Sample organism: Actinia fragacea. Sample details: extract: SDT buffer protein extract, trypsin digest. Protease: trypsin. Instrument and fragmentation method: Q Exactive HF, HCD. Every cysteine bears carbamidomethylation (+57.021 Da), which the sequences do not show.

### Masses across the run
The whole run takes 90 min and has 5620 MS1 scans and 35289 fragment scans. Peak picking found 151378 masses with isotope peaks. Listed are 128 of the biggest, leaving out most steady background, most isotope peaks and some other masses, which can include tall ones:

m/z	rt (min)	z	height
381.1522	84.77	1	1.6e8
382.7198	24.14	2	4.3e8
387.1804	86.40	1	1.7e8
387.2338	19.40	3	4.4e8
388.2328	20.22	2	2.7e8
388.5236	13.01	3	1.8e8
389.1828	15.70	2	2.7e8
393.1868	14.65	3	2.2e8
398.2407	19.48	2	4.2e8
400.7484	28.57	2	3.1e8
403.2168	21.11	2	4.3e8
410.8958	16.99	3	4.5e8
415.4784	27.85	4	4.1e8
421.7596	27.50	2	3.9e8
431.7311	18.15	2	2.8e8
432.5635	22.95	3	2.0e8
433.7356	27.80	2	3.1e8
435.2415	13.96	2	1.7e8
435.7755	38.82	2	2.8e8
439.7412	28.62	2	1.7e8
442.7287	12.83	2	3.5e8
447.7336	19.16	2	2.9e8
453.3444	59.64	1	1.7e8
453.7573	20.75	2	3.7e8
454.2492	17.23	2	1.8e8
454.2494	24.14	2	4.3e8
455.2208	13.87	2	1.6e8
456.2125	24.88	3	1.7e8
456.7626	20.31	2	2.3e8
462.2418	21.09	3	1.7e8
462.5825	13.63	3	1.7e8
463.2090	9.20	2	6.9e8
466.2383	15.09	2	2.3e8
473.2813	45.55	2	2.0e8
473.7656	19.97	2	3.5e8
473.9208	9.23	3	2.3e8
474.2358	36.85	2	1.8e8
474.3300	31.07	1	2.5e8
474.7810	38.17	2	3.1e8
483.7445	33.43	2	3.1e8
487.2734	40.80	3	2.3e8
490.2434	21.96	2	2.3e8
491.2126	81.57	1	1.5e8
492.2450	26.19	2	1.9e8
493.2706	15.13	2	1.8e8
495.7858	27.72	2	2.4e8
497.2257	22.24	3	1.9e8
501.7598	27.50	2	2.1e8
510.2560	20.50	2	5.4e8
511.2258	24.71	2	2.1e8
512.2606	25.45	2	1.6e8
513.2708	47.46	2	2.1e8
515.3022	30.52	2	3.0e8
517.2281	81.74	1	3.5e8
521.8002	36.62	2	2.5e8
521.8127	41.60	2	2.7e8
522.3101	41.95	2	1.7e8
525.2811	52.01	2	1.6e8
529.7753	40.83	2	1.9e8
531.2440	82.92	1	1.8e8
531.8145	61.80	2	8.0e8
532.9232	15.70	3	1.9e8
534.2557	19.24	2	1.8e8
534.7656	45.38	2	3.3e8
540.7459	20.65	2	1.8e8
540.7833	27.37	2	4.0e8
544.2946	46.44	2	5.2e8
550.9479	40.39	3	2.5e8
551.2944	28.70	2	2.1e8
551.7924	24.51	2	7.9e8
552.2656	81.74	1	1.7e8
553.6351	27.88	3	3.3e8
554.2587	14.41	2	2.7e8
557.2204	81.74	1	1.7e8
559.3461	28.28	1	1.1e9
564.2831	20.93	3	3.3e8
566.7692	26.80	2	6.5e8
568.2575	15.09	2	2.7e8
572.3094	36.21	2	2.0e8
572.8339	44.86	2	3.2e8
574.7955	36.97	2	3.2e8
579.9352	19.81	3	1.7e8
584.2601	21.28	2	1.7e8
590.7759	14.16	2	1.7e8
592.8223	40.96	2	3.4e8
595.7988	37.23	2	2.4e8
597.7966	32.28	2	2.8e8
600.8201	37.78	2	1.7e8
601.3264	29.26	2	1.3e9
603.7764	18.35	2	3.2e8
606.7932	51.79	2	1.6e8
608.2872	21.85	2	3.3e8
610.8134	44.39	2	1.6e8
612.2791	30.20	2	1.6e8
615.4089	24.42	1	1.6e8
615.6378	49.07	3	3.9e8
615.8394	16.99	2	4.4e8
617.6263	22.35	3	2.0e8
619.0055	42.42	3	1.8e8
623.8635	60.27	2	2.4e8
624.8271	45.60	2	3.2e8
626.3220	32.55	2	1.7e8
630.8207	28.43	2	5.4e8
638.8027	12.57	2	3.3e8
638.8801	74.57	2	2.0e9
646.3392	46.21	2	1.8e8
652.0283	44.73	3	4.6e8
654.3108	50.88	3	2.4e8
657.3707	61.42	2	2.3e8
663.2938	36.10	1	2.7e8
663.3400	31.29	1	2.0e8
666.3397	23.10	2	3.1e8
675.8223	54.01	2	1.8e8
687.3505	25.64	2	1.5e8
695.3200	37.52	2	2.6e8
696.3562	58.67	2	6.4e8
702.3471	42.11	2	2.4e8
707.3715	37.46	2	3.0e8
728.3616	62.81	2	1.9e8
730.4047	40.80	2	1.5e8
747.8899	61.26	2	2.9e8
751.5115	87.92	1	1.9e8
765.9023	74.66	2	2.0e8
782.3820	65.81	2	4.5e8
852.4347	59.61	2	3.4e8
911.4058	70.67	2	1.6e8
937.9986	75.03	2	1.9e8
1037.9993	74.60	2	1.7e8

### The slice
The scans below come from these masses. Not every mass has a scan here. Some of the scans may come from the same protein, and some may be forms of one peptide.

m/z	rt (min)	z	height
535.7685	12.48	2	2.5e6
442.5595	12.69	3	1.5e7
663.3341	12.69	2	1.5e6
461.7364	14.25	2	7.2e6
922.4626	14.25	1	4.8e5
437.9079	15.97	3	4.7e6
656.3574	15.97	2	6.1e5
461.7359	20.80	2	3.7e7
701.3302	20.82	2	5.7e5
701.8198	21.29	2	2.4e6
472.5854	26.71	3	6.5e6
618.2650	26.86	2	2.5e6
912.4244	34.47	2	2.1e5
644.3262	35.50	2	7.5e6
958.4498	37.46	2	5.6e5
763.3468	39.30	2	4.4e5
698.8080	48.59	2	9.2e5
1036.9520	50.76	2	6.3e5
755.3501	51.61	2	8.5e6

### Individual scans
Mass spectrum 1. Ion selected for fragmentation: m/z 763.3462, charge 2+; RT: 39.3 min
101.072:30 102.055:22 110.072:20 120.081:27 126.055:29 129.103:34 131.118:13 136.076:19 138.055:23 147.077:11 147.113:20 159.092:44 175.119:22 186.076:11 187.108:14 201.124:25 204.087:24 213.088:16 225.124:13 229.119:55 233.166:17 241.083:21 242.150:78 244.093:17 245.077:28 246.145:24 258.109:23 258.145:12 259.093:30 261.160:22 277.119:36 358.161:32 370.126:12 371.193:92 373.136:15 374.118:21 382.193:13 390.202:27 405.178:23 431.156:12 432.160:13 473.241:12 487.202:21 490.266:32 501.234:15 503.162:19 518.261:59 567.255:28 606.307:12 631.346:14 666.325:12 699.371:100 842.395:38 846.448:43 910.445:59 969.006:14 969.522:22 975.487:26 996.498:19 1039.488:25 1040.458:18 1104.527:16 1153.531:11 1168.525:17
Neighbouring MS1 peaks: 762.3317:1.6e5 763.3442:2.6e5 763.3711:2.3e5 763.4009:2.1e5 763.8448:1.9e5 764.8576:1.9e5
Assigned peaks: {"175.119": "y1+", "567.255": "y5+", "666.325": "y6+", "382.193": "y7++", "910.445": "y8+", "1039.488": "y9+", "1168.525": "y10+", "229.119": "b2+", "358.161": "b3+", "487.202": "b4+", "846.448": "y8-CH4SO+", "975.487": "y9-CH4SO+", "1104.527": "y10-CH4SO+", "201.124": "a2+", "374.118": "int DEE", "473.241": "int EFPV", "503.162": "int DEEE", "102.055": "imm(E)", "120.081": "imm(F)"}
Ranking:
#1 LDEEEFPVSM[Oxidation]TGR - secure, 99%
Protein: Uncharacterized protein LOC116287130 isoform X1 (LOC116287130, A0A6P8HAV6, Actinia tenebrosa)

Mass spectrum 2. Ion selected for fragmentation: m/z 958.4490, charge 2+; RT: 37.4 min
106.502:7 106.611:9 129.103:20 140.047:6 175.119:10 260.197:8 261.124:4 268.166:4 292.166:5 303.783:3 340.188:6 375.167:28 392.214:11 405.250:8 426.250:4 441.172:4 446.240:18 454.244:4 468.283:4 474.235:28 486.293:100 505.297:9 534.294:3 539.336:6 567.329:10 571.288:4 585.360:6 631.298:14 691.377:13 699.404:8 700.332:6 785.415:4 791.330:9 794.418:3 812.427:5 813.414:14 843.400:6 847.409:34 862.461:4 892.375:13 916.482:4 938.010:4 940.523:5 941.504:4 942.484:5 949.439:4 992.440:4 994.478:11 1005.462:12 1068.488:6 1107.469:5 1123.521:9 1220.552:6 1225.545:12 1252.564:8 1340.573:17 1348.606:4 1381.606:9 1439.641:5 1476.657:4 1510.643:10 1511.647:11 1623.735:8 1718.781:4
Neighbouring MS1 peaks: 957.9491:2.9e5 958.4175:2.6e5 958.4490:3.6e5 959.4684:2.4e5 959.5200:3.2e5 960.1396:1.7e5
Assigned peaks: {"175.119": "y1+", "847.409": "y8+", "994.478": "y9+", "1123.521": "y10+", "1252.564": "y11+", "1381.606": "y12+", "1510.643": "y13+", "1623.735": "y14+", "292.166": "b2+", "405.250": "b3+", "534.294": "b4+", "1068.488": "b8+", "949.439": "precursor-NH3++", "1511.647": "y13+ 13C"}
Ranking:
#1 KYIEEEEFPGSMTAQR selected as M+1 - secure, 99%
Protein: Uncharacterized protein LOC116287130 isoform X1 (LOC116287130, A0A6P8HAV6, Actinia tenebrosa)

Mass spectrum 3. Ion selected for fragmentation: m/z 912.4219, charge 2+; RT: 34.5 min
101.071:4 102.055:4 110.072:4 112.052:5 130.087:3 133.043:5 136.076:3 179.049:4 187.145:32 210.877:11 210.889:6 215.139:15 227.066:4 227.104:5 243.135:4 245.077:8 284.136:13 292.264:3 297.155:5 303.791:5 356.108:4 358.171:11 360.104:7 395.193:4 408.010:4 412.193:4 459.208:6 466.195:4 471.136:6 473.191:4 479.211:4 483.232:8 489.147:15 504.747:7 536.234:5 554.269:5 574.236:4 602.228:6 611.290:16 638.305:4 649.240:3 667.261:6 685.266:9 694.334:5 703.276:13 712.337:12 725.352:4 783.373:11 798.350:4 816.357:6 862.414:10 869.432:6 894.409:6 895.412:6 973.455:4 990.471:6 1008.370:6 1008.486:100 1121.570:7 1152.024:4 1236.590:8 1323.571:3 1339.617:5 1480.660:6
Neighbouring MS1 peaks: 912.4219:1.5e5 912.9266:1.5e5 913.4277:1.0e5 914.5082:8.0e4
Assigned peaks: {"284.136": "y2+", "412.193": "y3+", "483.232": "y4+", "554.269": "y5+", "611.290": "y6+", "712.337": "y7+", "783.373": "y8+", "1008.486": "y10+", "504.747": "y10++", "1121.570": "y11+", "1236.590": "y12+", "1480.660": "y14+", "215.139": "b2+", "459.208": "b4+", "703.276": "b6+", "816.357": "b7+", "694.334": "y7-H2O+", "894.409": "y9-NH3+", "990.471": "y10-H2O+", "685.266": "b6-H2O+", "798.350": "b7-H2O+", "895.412": "b8-H2O+", "187.145": "a2+", "227.066": "int ED-H2O", "243.135": "int IE", "245.077": "int ED", "297.155": "int PQA", "358.171": "int QATG", "360.104": "int DED", "473.191": "int DEDL", "489.147": "int EDED", "101.071": "imm(Q)", "102.055": "imm(E)", "110.072": "imm(H)"}
Ranking:
#1 TIEDEDLPQATGAAQHQ - secure, 99%
Protein: Uncharacterized protein LOC116287130 isoform X1 (LOC116287130, A0A6P8HAV6, Actinia tenebrosa)

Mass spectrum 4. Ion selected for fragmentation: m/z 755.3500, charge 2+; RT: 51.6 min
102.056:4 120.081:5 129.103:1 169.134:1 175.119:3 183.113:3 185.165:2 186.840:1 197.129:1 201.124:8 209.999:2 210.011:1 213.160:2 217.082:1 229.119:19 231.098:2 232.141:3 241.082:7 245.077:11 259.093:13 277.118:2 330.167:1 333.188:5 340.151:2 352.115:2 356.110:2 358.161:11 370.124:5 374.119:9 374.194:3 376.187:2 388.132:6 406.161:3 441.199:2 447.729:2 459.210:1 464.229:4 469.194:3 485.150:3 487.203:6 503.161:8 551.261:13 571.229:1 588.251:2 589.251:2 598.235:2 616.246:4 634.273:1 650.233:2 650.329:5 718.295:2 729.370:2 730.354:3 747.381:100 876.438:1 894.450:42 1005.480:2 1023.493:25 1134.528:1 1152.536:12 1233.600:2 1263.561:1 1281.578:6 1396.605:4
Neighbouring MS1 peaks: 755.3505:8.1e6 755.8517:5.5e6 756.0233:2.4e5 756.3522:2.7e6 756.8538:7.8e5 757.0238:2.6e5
Relative to scan 1, the neutral mass is about 15.99 Da lighter. Recurring here: that scan's b2+, b3+, b4+ and y1+. Moved by the same mass, divided by the ion's charge: that scan's y5+ to 551.261, y6+ to 650.329, y7++ to 374.194, y8+ to 894.450, y9+ to 1023.493.
Assigned peaks: {"175.119": "y1+", "232.141": "y2+", "333.188": "y3+", "464.229": "y4+", "551.261": "y5+", "650.329": "y6+", "747.381": "y7+", "374.194": "y7++", "894.450": "y8+", "447.729": "y8++", "1023.493": "y9+", "1152.536": "y10+", "1281.578": "y11+", "1396.605": "y12+", "229.119": "b2+", "358.161": "b3+", "487.203": "b4+", "616.246": "b5+", "729.370": "y7-H2O+", "730.354": "y7-NH3+", "876.438": "y8-H2O+", "1005.480": "y9-H2O+", "1134.528": "y10-H2O+", "1263.561": "y11-H2O+", "340.151": "b3-H2O+", "469.194": "b4-H2O+", "598.235": "b5-H2O+", "201.124": "a2+", "330.167": "a3+", "459.210": "a4+", "588.251": "a5+", "169.134": "int PV-CO", "197.129": "int PV", "217.082": "int DE-CO", "231.098": "int EE-CO", "241.082": "int EE-H2O", "245.077": "int DE", "259.093": "int EE", "277.118": "int EF", "356.110": "int DEE-H2O", "370.124": "int EEE-H2O", "374.119": "int DEE", "388.132": "int EEE", "406.161": "int EEF", "503.161": "int DEEE", "102.056": "imm(E)", "120.081": "imm(F)"}
Ranking:
#1 LDEEEFPVSMTGR - secure, 99%
Protein: Uncharacterized protein LOC116287130 isoform X1 (LOC116287130, A0A6P8HAV6, Actinia tenebrosa)

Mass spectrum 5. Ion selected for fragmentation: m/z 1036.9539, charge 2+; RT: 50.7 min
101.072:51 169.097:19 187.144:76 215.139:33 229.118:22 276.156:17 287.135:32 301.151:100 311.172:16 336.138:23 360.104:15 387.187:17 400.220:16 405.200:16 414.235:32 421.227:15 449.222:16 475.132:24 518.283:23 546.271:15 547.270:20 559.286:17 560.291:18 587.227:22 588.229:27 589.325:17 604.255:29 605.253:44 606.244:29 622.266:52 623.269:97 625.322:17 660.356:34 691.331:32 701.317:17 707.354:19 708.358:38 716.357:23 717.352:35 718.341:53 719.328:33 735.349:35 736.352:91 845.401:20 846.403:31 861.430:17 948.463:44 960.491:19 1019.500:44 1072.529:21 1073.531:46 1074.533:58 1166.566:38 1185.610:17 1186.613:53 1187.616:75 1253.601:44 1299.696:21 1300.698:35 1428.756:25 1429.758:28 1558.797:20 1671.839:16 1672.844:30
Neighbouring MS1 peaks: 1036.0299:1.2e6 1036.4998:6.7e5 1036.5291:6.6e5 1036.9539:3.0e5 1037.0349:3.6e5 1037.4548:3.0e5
Assigned peaks: {"276.156": "y2+", "405.200": "y3+", "518.283": "y4+", "589.325": "y5+", "660.356": "y6+", "861.430": "y8+", "948.463": "y9+", "1019.500": "y10+", "1166.566": "y11+", "1253.601": "y12+", "215.139": "b2+", "387.187": "y3-H2O+", "187.144": "a2+", "360.104": "int DDE", "475.132": "int DDED"}
Ranking:
#1 TIDDEDMSFASSNAALEQ[Deamidated]K - secure, 99%
Protein: Uncharacterized protein LOC116287130 isoform X1 (LOC116287130, A0A6P8HAV6, Actinia tenebrosa)

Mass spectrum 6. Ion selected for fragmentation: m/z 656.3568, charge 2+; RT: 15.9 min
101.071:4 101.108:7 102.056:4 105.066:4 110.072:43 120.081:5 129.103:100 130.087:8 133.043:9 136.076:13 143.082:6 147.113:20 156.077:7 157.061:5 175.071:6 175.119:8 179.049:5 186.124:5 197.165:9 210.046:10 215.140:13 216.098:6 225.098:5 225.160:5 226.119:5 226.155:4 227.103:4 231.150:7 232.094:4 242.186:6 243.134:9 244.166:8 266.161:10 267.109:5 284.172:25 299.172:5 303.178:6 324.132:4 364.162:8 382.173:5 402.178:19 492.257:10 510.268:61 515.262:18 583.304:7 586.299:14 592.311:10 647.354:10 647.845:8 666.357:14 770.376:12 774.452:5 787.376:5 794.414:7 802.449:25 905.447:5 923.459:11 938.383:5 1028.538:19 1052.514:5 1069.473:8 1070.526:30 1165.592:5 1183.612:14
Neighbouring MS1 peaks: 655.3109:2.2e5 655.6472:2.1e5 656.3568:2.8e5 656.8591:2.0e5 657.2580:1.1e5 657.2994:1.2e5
Assigned peaks: {"147.113": "y1+", "284.172": "y2+", "510.268": "y4+", "666.357": "y6+", "794.414": "y7+", "923.459": "y8+", "1070.526": "y9+", "1183.612": "y10+", "592.311": "y10++", "242.186": "b2+", "802.449": "b7+", "1028.538": "b9+", "1165.592": "b10+", "583.304": "b10++", "129.103": "y1-H2O+", "130.087": "y1-NH3+", "266.161": "y2-H2O+", "492.257": "y4-H2O+", "905.447": "y8-H2O+", "1052.514": "y9-H2O+", "225.160": "b2-NH3+", "101.108": "a1+", "774.452": "a7+", "647.354": "precursor-H2O++", "647.845": "precursor-NH3++", "227.103": "int PE", "267.109": "int EH", "364.162": "int PEH", "101.071": "imm(Q)", "102.056": "imm(E)", "110.072": "imm(H)", "120.081": "imm(F)"}
Ranking:
#1 KLFEQGVPEHK - secure, 99%
Protein: Uncharacterized protein LOC116287130 isoform X1 (LOC116287130, A0A6P8HAV6, Actinia tenebrosa)

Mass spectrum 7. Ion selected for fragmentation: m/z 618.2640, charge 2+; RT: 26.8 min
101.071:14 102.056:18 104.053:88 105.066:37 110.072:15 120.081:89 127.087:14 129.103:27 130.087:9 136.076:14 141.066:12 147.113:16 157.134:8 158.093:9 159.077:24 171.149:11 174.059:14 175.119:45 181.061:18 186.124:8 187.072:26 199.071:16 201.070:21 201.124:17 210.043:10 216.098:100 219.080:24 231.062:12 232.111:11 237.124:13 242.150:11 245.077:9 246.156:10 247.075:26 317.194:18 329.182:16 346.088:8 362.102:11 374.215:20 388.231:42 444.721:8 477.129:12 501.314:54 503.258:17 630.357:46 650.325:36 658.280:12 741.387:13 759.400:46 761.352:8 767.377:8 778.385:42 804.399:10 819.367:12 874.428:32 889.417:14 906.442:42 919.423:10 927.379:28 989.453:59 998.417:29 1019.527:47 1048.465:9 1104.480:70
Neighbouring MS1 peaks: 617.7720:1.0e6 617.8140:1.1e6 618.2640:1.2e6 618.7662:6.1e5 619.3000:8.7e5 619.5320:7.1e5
Assigned peaks: {"175.119": "y1+", "246.156": "y2+", "317.194": "y3+", "388.231": "y4+", "501.314": "y5+", "630.357": "y6+", "759.400": "y7+", "874.428": "y8+", "989.453": "y9+", "1104.480": "y10+", "247.075": "b2+", "362.102": "b3+", "477.129": "b4+", "158.093": "y1-NH3+", "741.387": "y7-H2O+", "219.080": "a2+", "346.088": "int DDD", "102.056": "imm(E)", "104.053": "imm(M)"}
Ranking:
#1 MDDDEELAAAR - secure, 99%
Protein: Uncharacterized protein LOC116287130 isoform X1 (LOC116287130, A0A6P8HAV6, Actinia tenebrosa)

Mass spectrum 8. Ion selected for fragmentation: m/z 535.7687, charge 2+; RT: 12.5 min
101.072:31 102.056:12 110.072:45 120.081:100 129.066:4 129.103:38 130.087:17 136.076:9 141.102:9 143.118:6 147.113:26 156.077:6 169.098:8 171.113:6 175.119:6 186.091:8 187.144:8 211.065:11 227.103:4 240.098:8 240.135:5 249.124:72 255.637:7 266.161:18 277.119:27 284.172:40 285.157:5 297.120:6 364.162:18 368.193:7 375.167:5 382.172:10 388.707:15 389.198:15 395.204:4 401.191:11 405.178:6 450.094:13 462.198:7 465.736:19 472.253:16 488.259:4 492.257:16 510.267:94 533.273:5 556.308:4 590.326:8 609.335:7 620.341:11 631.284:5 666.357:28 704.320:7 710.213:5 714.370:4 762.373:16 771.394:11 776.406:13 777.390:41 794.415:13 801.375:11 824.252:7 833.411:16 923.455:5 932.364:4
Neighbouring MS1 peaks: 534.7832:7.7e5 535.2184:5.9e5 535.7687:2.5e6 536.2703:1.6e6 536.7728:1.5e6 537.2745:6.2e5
Relative to scan 6, the neutral mass is about 241.18 Da lighter. Recurring here: that scan's y1+, y2+, y4+, y6+, y7+ and y8+.
Assigned peaks: {"147.113": "y1+", "284.172": "y2+", "510.267": "y4+", "255.637": "y4++", "609.335": "y5+", "666.357": "y6+", "794.415": "y7+", "923.455": "y8+", "277.119": "b2+", "405.178": "b3+", "462.198": "b4+", "129.103": "y1-H2O+", "130.087": "y1-NH3+", "266.161": "y2-H2O+", "395.204": "y3-H2O+", "492.257": "y4-H2O+", "776.406": "y7-H2O+", "777.390": "y7-NH3+", "388.707": "y7-H2O++", "389.198": "y7-NH3++", "249.124": "a2+", "227.103": "int PE", "285.157": "int QGV", "364.162": "int PEH", "101.072": "imm(Q)", "102.056": "imm(E)", "110.072": "imm(H)", "120.081": "imm(F)"}
Ranking:
#1 FEQGVPEHK - secure, 99%
Protein: Uncharacterized protein LOC116287130 isoform X1 (LOC116287130, A0A6P8HAV6, Actinia tenebrosa)

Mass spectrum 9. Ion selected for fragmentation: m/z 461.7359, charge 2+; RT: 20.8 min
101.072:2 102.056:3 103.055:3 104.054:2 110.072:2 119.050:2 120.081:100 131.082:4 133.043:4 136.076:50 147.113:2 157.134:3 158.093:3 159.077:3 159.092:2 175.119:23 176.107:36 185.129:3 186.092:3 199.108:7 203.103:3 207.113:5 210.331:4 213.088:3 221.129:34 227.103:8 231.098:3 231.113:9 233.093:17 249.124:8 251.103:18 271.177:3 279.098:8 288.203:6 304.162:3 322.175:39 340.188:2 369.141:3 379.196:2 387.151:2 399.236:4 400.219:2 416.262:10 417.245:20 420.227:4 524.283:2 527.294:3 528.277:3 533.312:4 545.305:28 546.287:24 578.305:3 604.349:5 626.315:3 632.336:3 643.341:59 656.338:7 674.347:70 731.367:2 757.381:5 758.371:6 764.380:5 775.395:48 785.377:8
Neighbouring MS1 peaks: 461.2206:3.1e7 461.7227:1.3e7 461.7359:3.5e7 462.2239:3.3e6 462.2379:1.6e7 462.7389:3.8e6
Assigned peaks: none made
Ranking: unidentified

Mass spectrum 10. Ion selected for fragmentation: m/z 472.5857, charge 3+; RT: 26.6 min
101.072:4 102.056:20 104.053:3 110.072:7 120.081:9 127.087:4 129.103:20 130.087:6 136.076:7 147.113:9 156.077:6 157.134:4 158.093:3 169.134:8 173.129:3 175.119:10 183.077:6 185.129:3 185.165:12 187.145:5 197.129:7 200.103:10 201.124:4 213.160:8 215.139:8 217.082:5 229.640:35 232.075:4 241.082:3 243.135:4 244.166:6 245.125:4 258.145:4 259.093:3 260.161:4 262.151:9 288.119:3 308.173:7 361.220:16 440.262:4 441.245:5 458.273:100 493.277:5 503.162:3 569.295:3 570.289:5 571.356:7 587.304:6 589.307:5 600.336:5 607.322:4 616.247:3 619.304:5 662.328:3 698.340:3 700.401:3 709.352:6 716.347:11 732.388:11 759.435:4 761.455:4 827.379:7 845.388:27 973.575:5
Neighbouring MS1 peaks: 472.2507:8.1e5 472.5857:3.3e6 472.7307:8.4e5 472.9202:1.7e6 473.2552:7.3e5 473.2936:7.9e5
Assigned peaks: none made
Ranking: not identified

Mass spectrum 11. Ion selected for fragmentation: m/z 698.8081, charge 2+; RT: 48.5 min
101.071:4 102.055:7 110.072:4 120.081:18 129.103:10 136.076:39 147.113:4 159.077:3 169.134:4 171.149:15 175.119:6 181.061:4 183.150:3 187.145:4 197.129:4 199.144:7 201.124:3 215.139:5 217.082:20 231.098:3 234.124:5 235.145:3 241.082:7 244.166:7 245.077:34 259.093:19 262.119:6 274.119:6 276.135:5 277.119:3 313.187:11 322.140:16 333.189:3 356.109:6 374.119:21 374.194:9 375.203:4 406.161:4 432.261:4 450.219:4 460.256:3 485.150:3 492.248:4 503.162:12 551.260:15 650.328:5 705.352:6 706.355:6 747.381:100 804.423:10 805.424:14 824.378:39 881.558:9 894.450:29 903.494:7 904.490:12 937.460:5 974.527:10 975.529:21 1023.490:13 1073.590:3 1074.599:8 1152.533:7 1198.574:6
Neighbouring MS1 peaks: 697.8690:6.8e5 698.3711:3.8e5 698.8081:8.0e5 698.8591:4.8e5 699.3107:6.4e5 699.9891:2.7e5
Relative to scan 4, this peptide measures about 113.08 Da lighter. The peaks in common include that scan's y3+, y5+, y6+, y7+, y7++, y8+, y9+ and y10+. Shifted by that mass: scan 4's b3+ to 245.077 (b2+ here), b4+ to 374.119 (b3+ here), b5+ to 503.162 (b4+ here).
Assigned peaks: {"175.119": "y1+", "333.189": "y3+", "551.260": "y5+", "650.328": "y6+", "747.381": "y7+", "374.194": "y7++", "894.450": "y8+", "1023.490": "y9+", "1152.533": "y10+", "245.077": "b2+", "374.119": "b3+", "503.162": "b4+", "356.109": "b3-H2O+", "485.150": "b4-H2O+", "217.082": "a2+", "159.077": "int TG", "169.134": "int PV-CO", "197.129": "int PV", "231.098": "int EE-CO", "241.082": "int EE-H2O", "259.093": "int EE", "277.119": "int EF", "406.161": "int EEF", "102.055": "imm(E)", "120.081": "imm(F)"}
Ranking:
#1 DEEEFPVSMTGR - secure, 99%
Protein: Uncharacterized protein LOC116287130 isoform X1 (LOC116287130, A0A6P8HAV6, Actinia tenebrosa)

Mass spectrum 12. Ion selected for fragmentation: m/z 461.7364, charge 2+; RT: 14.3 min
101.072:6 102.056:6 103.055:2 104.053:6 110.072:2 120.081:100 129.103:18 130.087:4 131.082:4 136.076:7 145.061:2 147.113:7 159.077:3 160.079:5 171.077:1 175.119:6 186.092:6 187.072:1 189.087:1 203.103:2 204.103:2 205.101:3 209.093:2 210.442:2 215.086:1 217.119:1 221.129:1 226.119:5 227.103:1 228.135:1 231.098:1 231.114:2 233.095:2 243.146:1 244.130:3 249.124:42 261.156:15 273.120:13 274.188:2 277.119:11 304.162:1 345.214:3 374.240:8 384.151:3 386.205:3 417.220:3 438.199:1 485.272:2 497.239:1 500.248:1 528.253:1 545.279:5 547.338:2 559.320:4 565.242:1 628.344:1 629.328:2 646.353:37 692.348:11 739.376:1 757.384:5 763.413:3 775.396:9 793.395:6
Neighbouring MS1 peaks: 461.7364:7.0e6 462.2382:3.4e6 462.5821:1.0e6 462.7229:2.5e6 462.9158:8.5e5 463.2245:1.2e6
Assigned peaks: {"147.113": "y1+", "261.156": "y2+", "374.240": "y3+", "559.320": "y5+", "646.353": "y6+", "775.396": "y7+", "277.119": "b2+", "129.103": "y1-H2O+", "130.087": "y1-NH3+", "243.146": "y2-H2O+", "244.130": "y2-NH3+", "485.272": "y4-NH3+", "628.344": "y6-H2O+", "629.328": "y6-NH3+", "757.384": "y7-H2O+", "249.124": "a2+", "145.061": "int SG", "228.135": "int LN", "273.120": "int SGQ", "386.205": "int SGQL", "101.072": "imm(Q)", "102.056": "imm(E)", "120.081": "imm(F)"}
Ranking:
#1 FESGQLNK - secure, 99%
Protein: Uncharacterized protein LOC116287130 isoform X1 (LOC116287130, A0A6P8HAV6, Actinia tenebrosa)

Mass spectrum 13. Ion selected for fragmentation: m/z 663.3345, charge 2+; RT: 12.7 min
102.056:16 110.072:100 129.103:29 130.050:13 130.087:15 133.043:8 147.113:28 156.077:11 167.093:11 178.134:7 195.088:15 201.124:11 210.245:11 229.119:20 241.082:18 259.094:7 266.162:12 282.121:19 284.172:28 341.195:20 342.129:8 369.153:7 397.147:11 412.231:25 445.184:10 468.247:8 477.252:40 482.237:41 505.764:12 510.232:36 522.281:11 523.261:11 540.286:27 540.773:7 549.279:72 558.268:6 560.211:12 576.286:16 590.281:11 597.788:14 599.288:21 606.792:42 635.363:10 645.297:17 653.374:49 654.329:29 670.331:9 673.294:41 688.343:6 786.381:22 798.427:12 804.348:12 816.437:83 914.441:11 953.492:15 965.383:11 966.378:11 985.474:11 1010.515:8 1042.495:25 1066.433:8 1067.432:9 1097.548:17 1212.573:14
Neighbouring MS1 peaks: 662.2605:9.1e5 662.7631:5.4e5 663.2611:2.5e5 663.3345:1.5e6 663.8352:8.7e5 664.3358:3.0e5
Assigned peaks: {"147.113": "y1+", "284.172": "y2+", "341.195": "y3+", "412.231": "y4+", "540.286": "y5+", "653.374": "y6+", "816.437": "y7+", "953.492": "y8+", "477.252": "y8++", "1010.515": "y9+", "505.764": "y9++", "1097.548": "y10+", "549.279": "y10++", "1212.573": "y11+", "606.792": "y11++", "229.119": "b2+", "510.232": "b5+", "673.294": "b6+", "786.381": "b7+", "914.441": "b8+", "985.474": "b9+", "1042.495": "b10+", "590.281": "b11++", "129.103": "y1-H2O+", "130.087": "y1-NH3+", "266.162": "y2-H2O+", "523.261": "y5-NH3+", "597.788": "y11-H2O++", "201.124": "a2+", "482.237": "a5+", "645.297": "a6+", "654.329": "precursor-H2O++", "167.093": "int GH-CO", "195.088": "int GH", "282.121": "int SGH", "397.147": "int DSGH", "445.184": "int SGHY", "110.072": "imm(H)"}
Ranking:
#1 IDSGHYIQAGHK - secure, 99%
Protein: Uncharacterized protein LOC116287130 isoform X1 (LOC116287130, A0A6P8HAV6, Actinia tenebrosa)

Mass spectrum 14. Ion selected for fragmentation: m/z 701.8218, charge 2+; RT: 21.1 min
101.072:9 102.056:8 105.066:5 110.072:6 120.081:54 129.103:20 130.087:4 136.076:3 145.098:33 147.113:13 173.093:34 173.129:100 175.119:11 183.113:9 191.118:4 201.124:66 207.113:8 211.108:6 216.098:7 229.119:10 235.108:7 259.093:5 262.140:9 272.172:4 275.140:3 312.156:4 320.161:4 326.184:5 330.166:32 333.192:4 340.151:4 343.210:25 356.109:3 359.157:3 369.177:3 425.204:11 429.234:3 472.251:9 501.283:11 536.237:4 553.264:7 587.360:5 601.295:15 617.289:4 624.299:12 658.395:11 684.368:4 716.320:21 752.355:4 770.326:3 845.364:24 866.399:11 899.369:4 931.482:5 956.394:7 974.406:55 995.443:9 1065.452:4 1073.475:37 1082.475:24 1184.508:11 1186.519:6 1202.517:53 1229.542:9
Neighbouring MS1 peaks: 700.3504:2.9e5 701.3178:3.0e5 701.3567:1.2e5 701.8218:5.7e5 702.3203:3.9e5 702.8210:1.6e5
Assigned peaks: {"175.119": "y1+", "343.210": "y3+", "472.251": "y4+", "601.295": "y5+", "716.320": "y6+", "845.364": "y7+", "974.406": "y8+", "1073.475": "y9+", "1202.517": "y10+", "201.124": "b2+", "330.166": "b3+", "429.234": "b4+", "326.184": "y3-NH3+", "956.394": "y8-H2O+", "1184.508": "y10-H2O+", "183.113": "b2-H2O+", "312.156": "b3-H2O+", "173.129": "a2+", "211.108": "int VE-H2O", "229.119": "int VE", "259.093": "int EQ[Deamidated]", "102.056": "imm(E)"}
Ranking:
#1 TVEVEQ[Deamidated]DEEPAR - secure, 99%
Protein: Uncharacterized protein LOC116287130 isoform X1 (LOC116287130, A0A6P8HAV6, Actinia tenebrosa)

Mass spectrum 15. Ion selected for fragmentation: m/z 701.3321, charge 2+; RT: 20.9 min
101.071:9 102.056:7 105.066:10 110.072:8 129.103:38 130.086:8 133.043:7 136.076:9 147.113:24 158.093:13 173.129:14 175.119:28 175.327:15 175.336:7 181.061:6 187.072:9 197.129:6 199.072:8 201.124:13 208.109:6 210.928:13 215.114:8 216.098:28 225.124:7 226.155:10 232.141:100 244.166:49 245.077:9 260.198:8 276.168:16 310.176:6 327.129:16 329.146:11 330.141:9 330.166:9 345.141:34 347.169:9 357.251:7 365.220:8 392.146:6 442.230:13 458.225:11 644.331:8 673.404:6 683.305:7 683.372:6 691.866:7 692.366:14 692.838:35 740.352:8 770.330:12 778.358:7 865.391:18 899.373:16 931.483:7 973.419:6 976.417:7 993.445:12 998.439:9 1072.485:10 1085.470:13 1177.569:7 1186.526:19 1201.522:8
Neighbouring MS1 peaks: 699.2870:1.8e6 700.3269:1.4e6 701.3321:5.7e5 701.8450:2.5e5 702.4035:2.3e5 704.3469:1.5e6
Relative to scan 14, the neutral mass is about 0.98 Da lighter. Recurring here: scan 14's b2+, b3+ and y1+. Moved by the same mass: that scan's y8+ to 973.419, y9+ to 1072.485, y10+ to 1201.522.
Assigned peaks: {"175.119": "y1+", "973.419": "y8+", "1072.485": "y9+", "1201.522": "y10+", "201.124": "b2+", "330.166": "b3+", "158.093": "y1-NH3+", "173.129": "a2+", "101.071": "imm(Q)", "102.056": "imm(E)"}
Ranking:
#1 TVEVEQDEEPAR - probable, 90%
Protein: Uncharacterized protein LOC116287130 isoform X1 (LOC116287130, A0A6P8HAV6, Actinia tenebrosa)

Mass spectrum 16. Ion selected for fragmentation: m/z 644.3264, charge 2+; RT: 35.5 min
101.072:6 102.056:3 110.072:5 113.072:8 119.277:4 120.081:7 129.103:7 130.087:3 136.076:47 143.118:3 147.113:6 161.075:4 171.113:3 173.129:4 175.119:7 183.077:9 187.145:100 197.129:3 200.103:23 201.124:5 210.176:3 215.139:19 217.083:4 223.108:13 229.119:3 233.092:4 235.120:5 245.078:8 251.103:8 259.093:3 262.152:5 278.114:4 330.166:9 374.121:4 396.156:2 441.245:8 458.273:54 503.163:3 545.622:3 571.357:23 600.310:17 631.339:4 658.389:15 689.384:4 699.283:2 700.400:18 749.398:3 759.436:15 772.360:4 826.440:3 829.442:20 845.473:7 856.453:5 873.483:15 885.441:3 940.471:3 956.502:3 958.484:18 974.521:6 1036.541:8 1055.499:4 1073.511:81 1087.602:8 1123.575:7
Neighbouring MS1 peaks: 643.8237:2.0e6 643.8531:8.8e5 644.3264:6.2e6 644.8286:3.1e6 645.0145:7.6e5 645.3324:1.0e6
Assigned peaks: none made
Ranking: no peptide assigned

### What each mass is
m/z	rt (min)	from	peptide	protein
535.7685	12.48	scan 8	FEQGVPEHK	Uncharacterized protein LOC116287130 isoform X1 (A0A6P8HAV6)
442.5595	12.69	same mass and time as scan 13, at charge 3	IDSGHYIQAGHK	Uncharacterized protein LOC116287130 isoform X1 (A0A6P8HAV6)
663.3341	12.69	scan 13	IDSGHYIQAGHK	Uncharacterized protein LOC116287130 isoform X1 (A0A6P8HAV6)
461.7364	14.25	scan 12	FESGQLNK	Uncharacterized protein LOC116287130 isoform X1 (A0A6P8HAV6)
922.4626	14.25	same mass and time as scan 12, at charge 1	FESGQLNK	Uncharacterized protein LOC116287130 isoform X1 (A0A6P8HAV6)
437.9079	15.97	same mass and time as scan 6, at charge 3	KLFEQGVPEHK	Uncharacterized protein LOC116287130 isoform X1 (A0A6P8HAV6)
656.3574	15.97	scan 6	KLFEQGVPEHK	Uncharacterized protein LOC116287130 isoform X1 (A0A6P8HAV6)
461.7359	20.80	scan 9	unassigned	-
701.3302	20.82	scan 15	TVEVEQDEEPAR	Uncharacterized protein LOC116287130 isoform X1 (A0A6P8HAV6)
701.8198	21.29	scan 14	TVEVEQ[Deamidated]DEEPAR	Uncharacterized protein LOC116287130 isoform X1 (A0A6P8HAV6)
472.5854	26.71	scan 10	unassigned	-
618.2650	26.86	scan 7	MDDDEELAAAR	Uncharacterized protein LOC116287130 isoform X1 (A0A6P8HAV6)
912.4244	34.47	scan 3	TIEDEDLPQATGAAQHQ	Uncharacterized protein LOC116287130 isoform X1 (A0A6P8HAV6)
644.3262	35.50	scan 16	unassigned	-
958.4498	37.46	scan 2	KYIEEEEFPGSMTAQR selected as M+1	Uncharacterized protein LOC116287130 isoform X1 (A0A6P8HAV6)
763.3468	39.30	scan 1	LDEEEFPVSM[Oxidation]TGR	Uncharacterized protein LOC116287130 isoform X1 (A0A6P8HAV6)
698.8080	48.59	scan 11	DEEEFPVSMTGR	Uncharacterized protein LOC116287130 isoform X1 (A0A6P8HAV6)
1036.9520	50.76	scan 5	TIDDEDMSFASSNAALEQ[Deamidated]K	Uncharacterized protein LOC116287130 isoform X1 (A0A6P8HAV6)
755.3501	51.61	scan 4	LDEEEFPVSMTGR	Uncharacterized protein LOC116287130 isoform X1 (A0A6P8HAV6)

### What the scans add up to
- Scans 1, 2, 3, 4, 5, 6, 7, 8, 11, 12, 13, 14 and 15: 11 peptides of Uncharacterized protein LOC116287130 isoform X1 (LOC116287130, A0A6P8HAV6, Actinia tenebrosa). These scans cover residues 483-490, 547-575, 641-651, 689-699, 720-735, 789-807 and 823-847 of its 892 residues.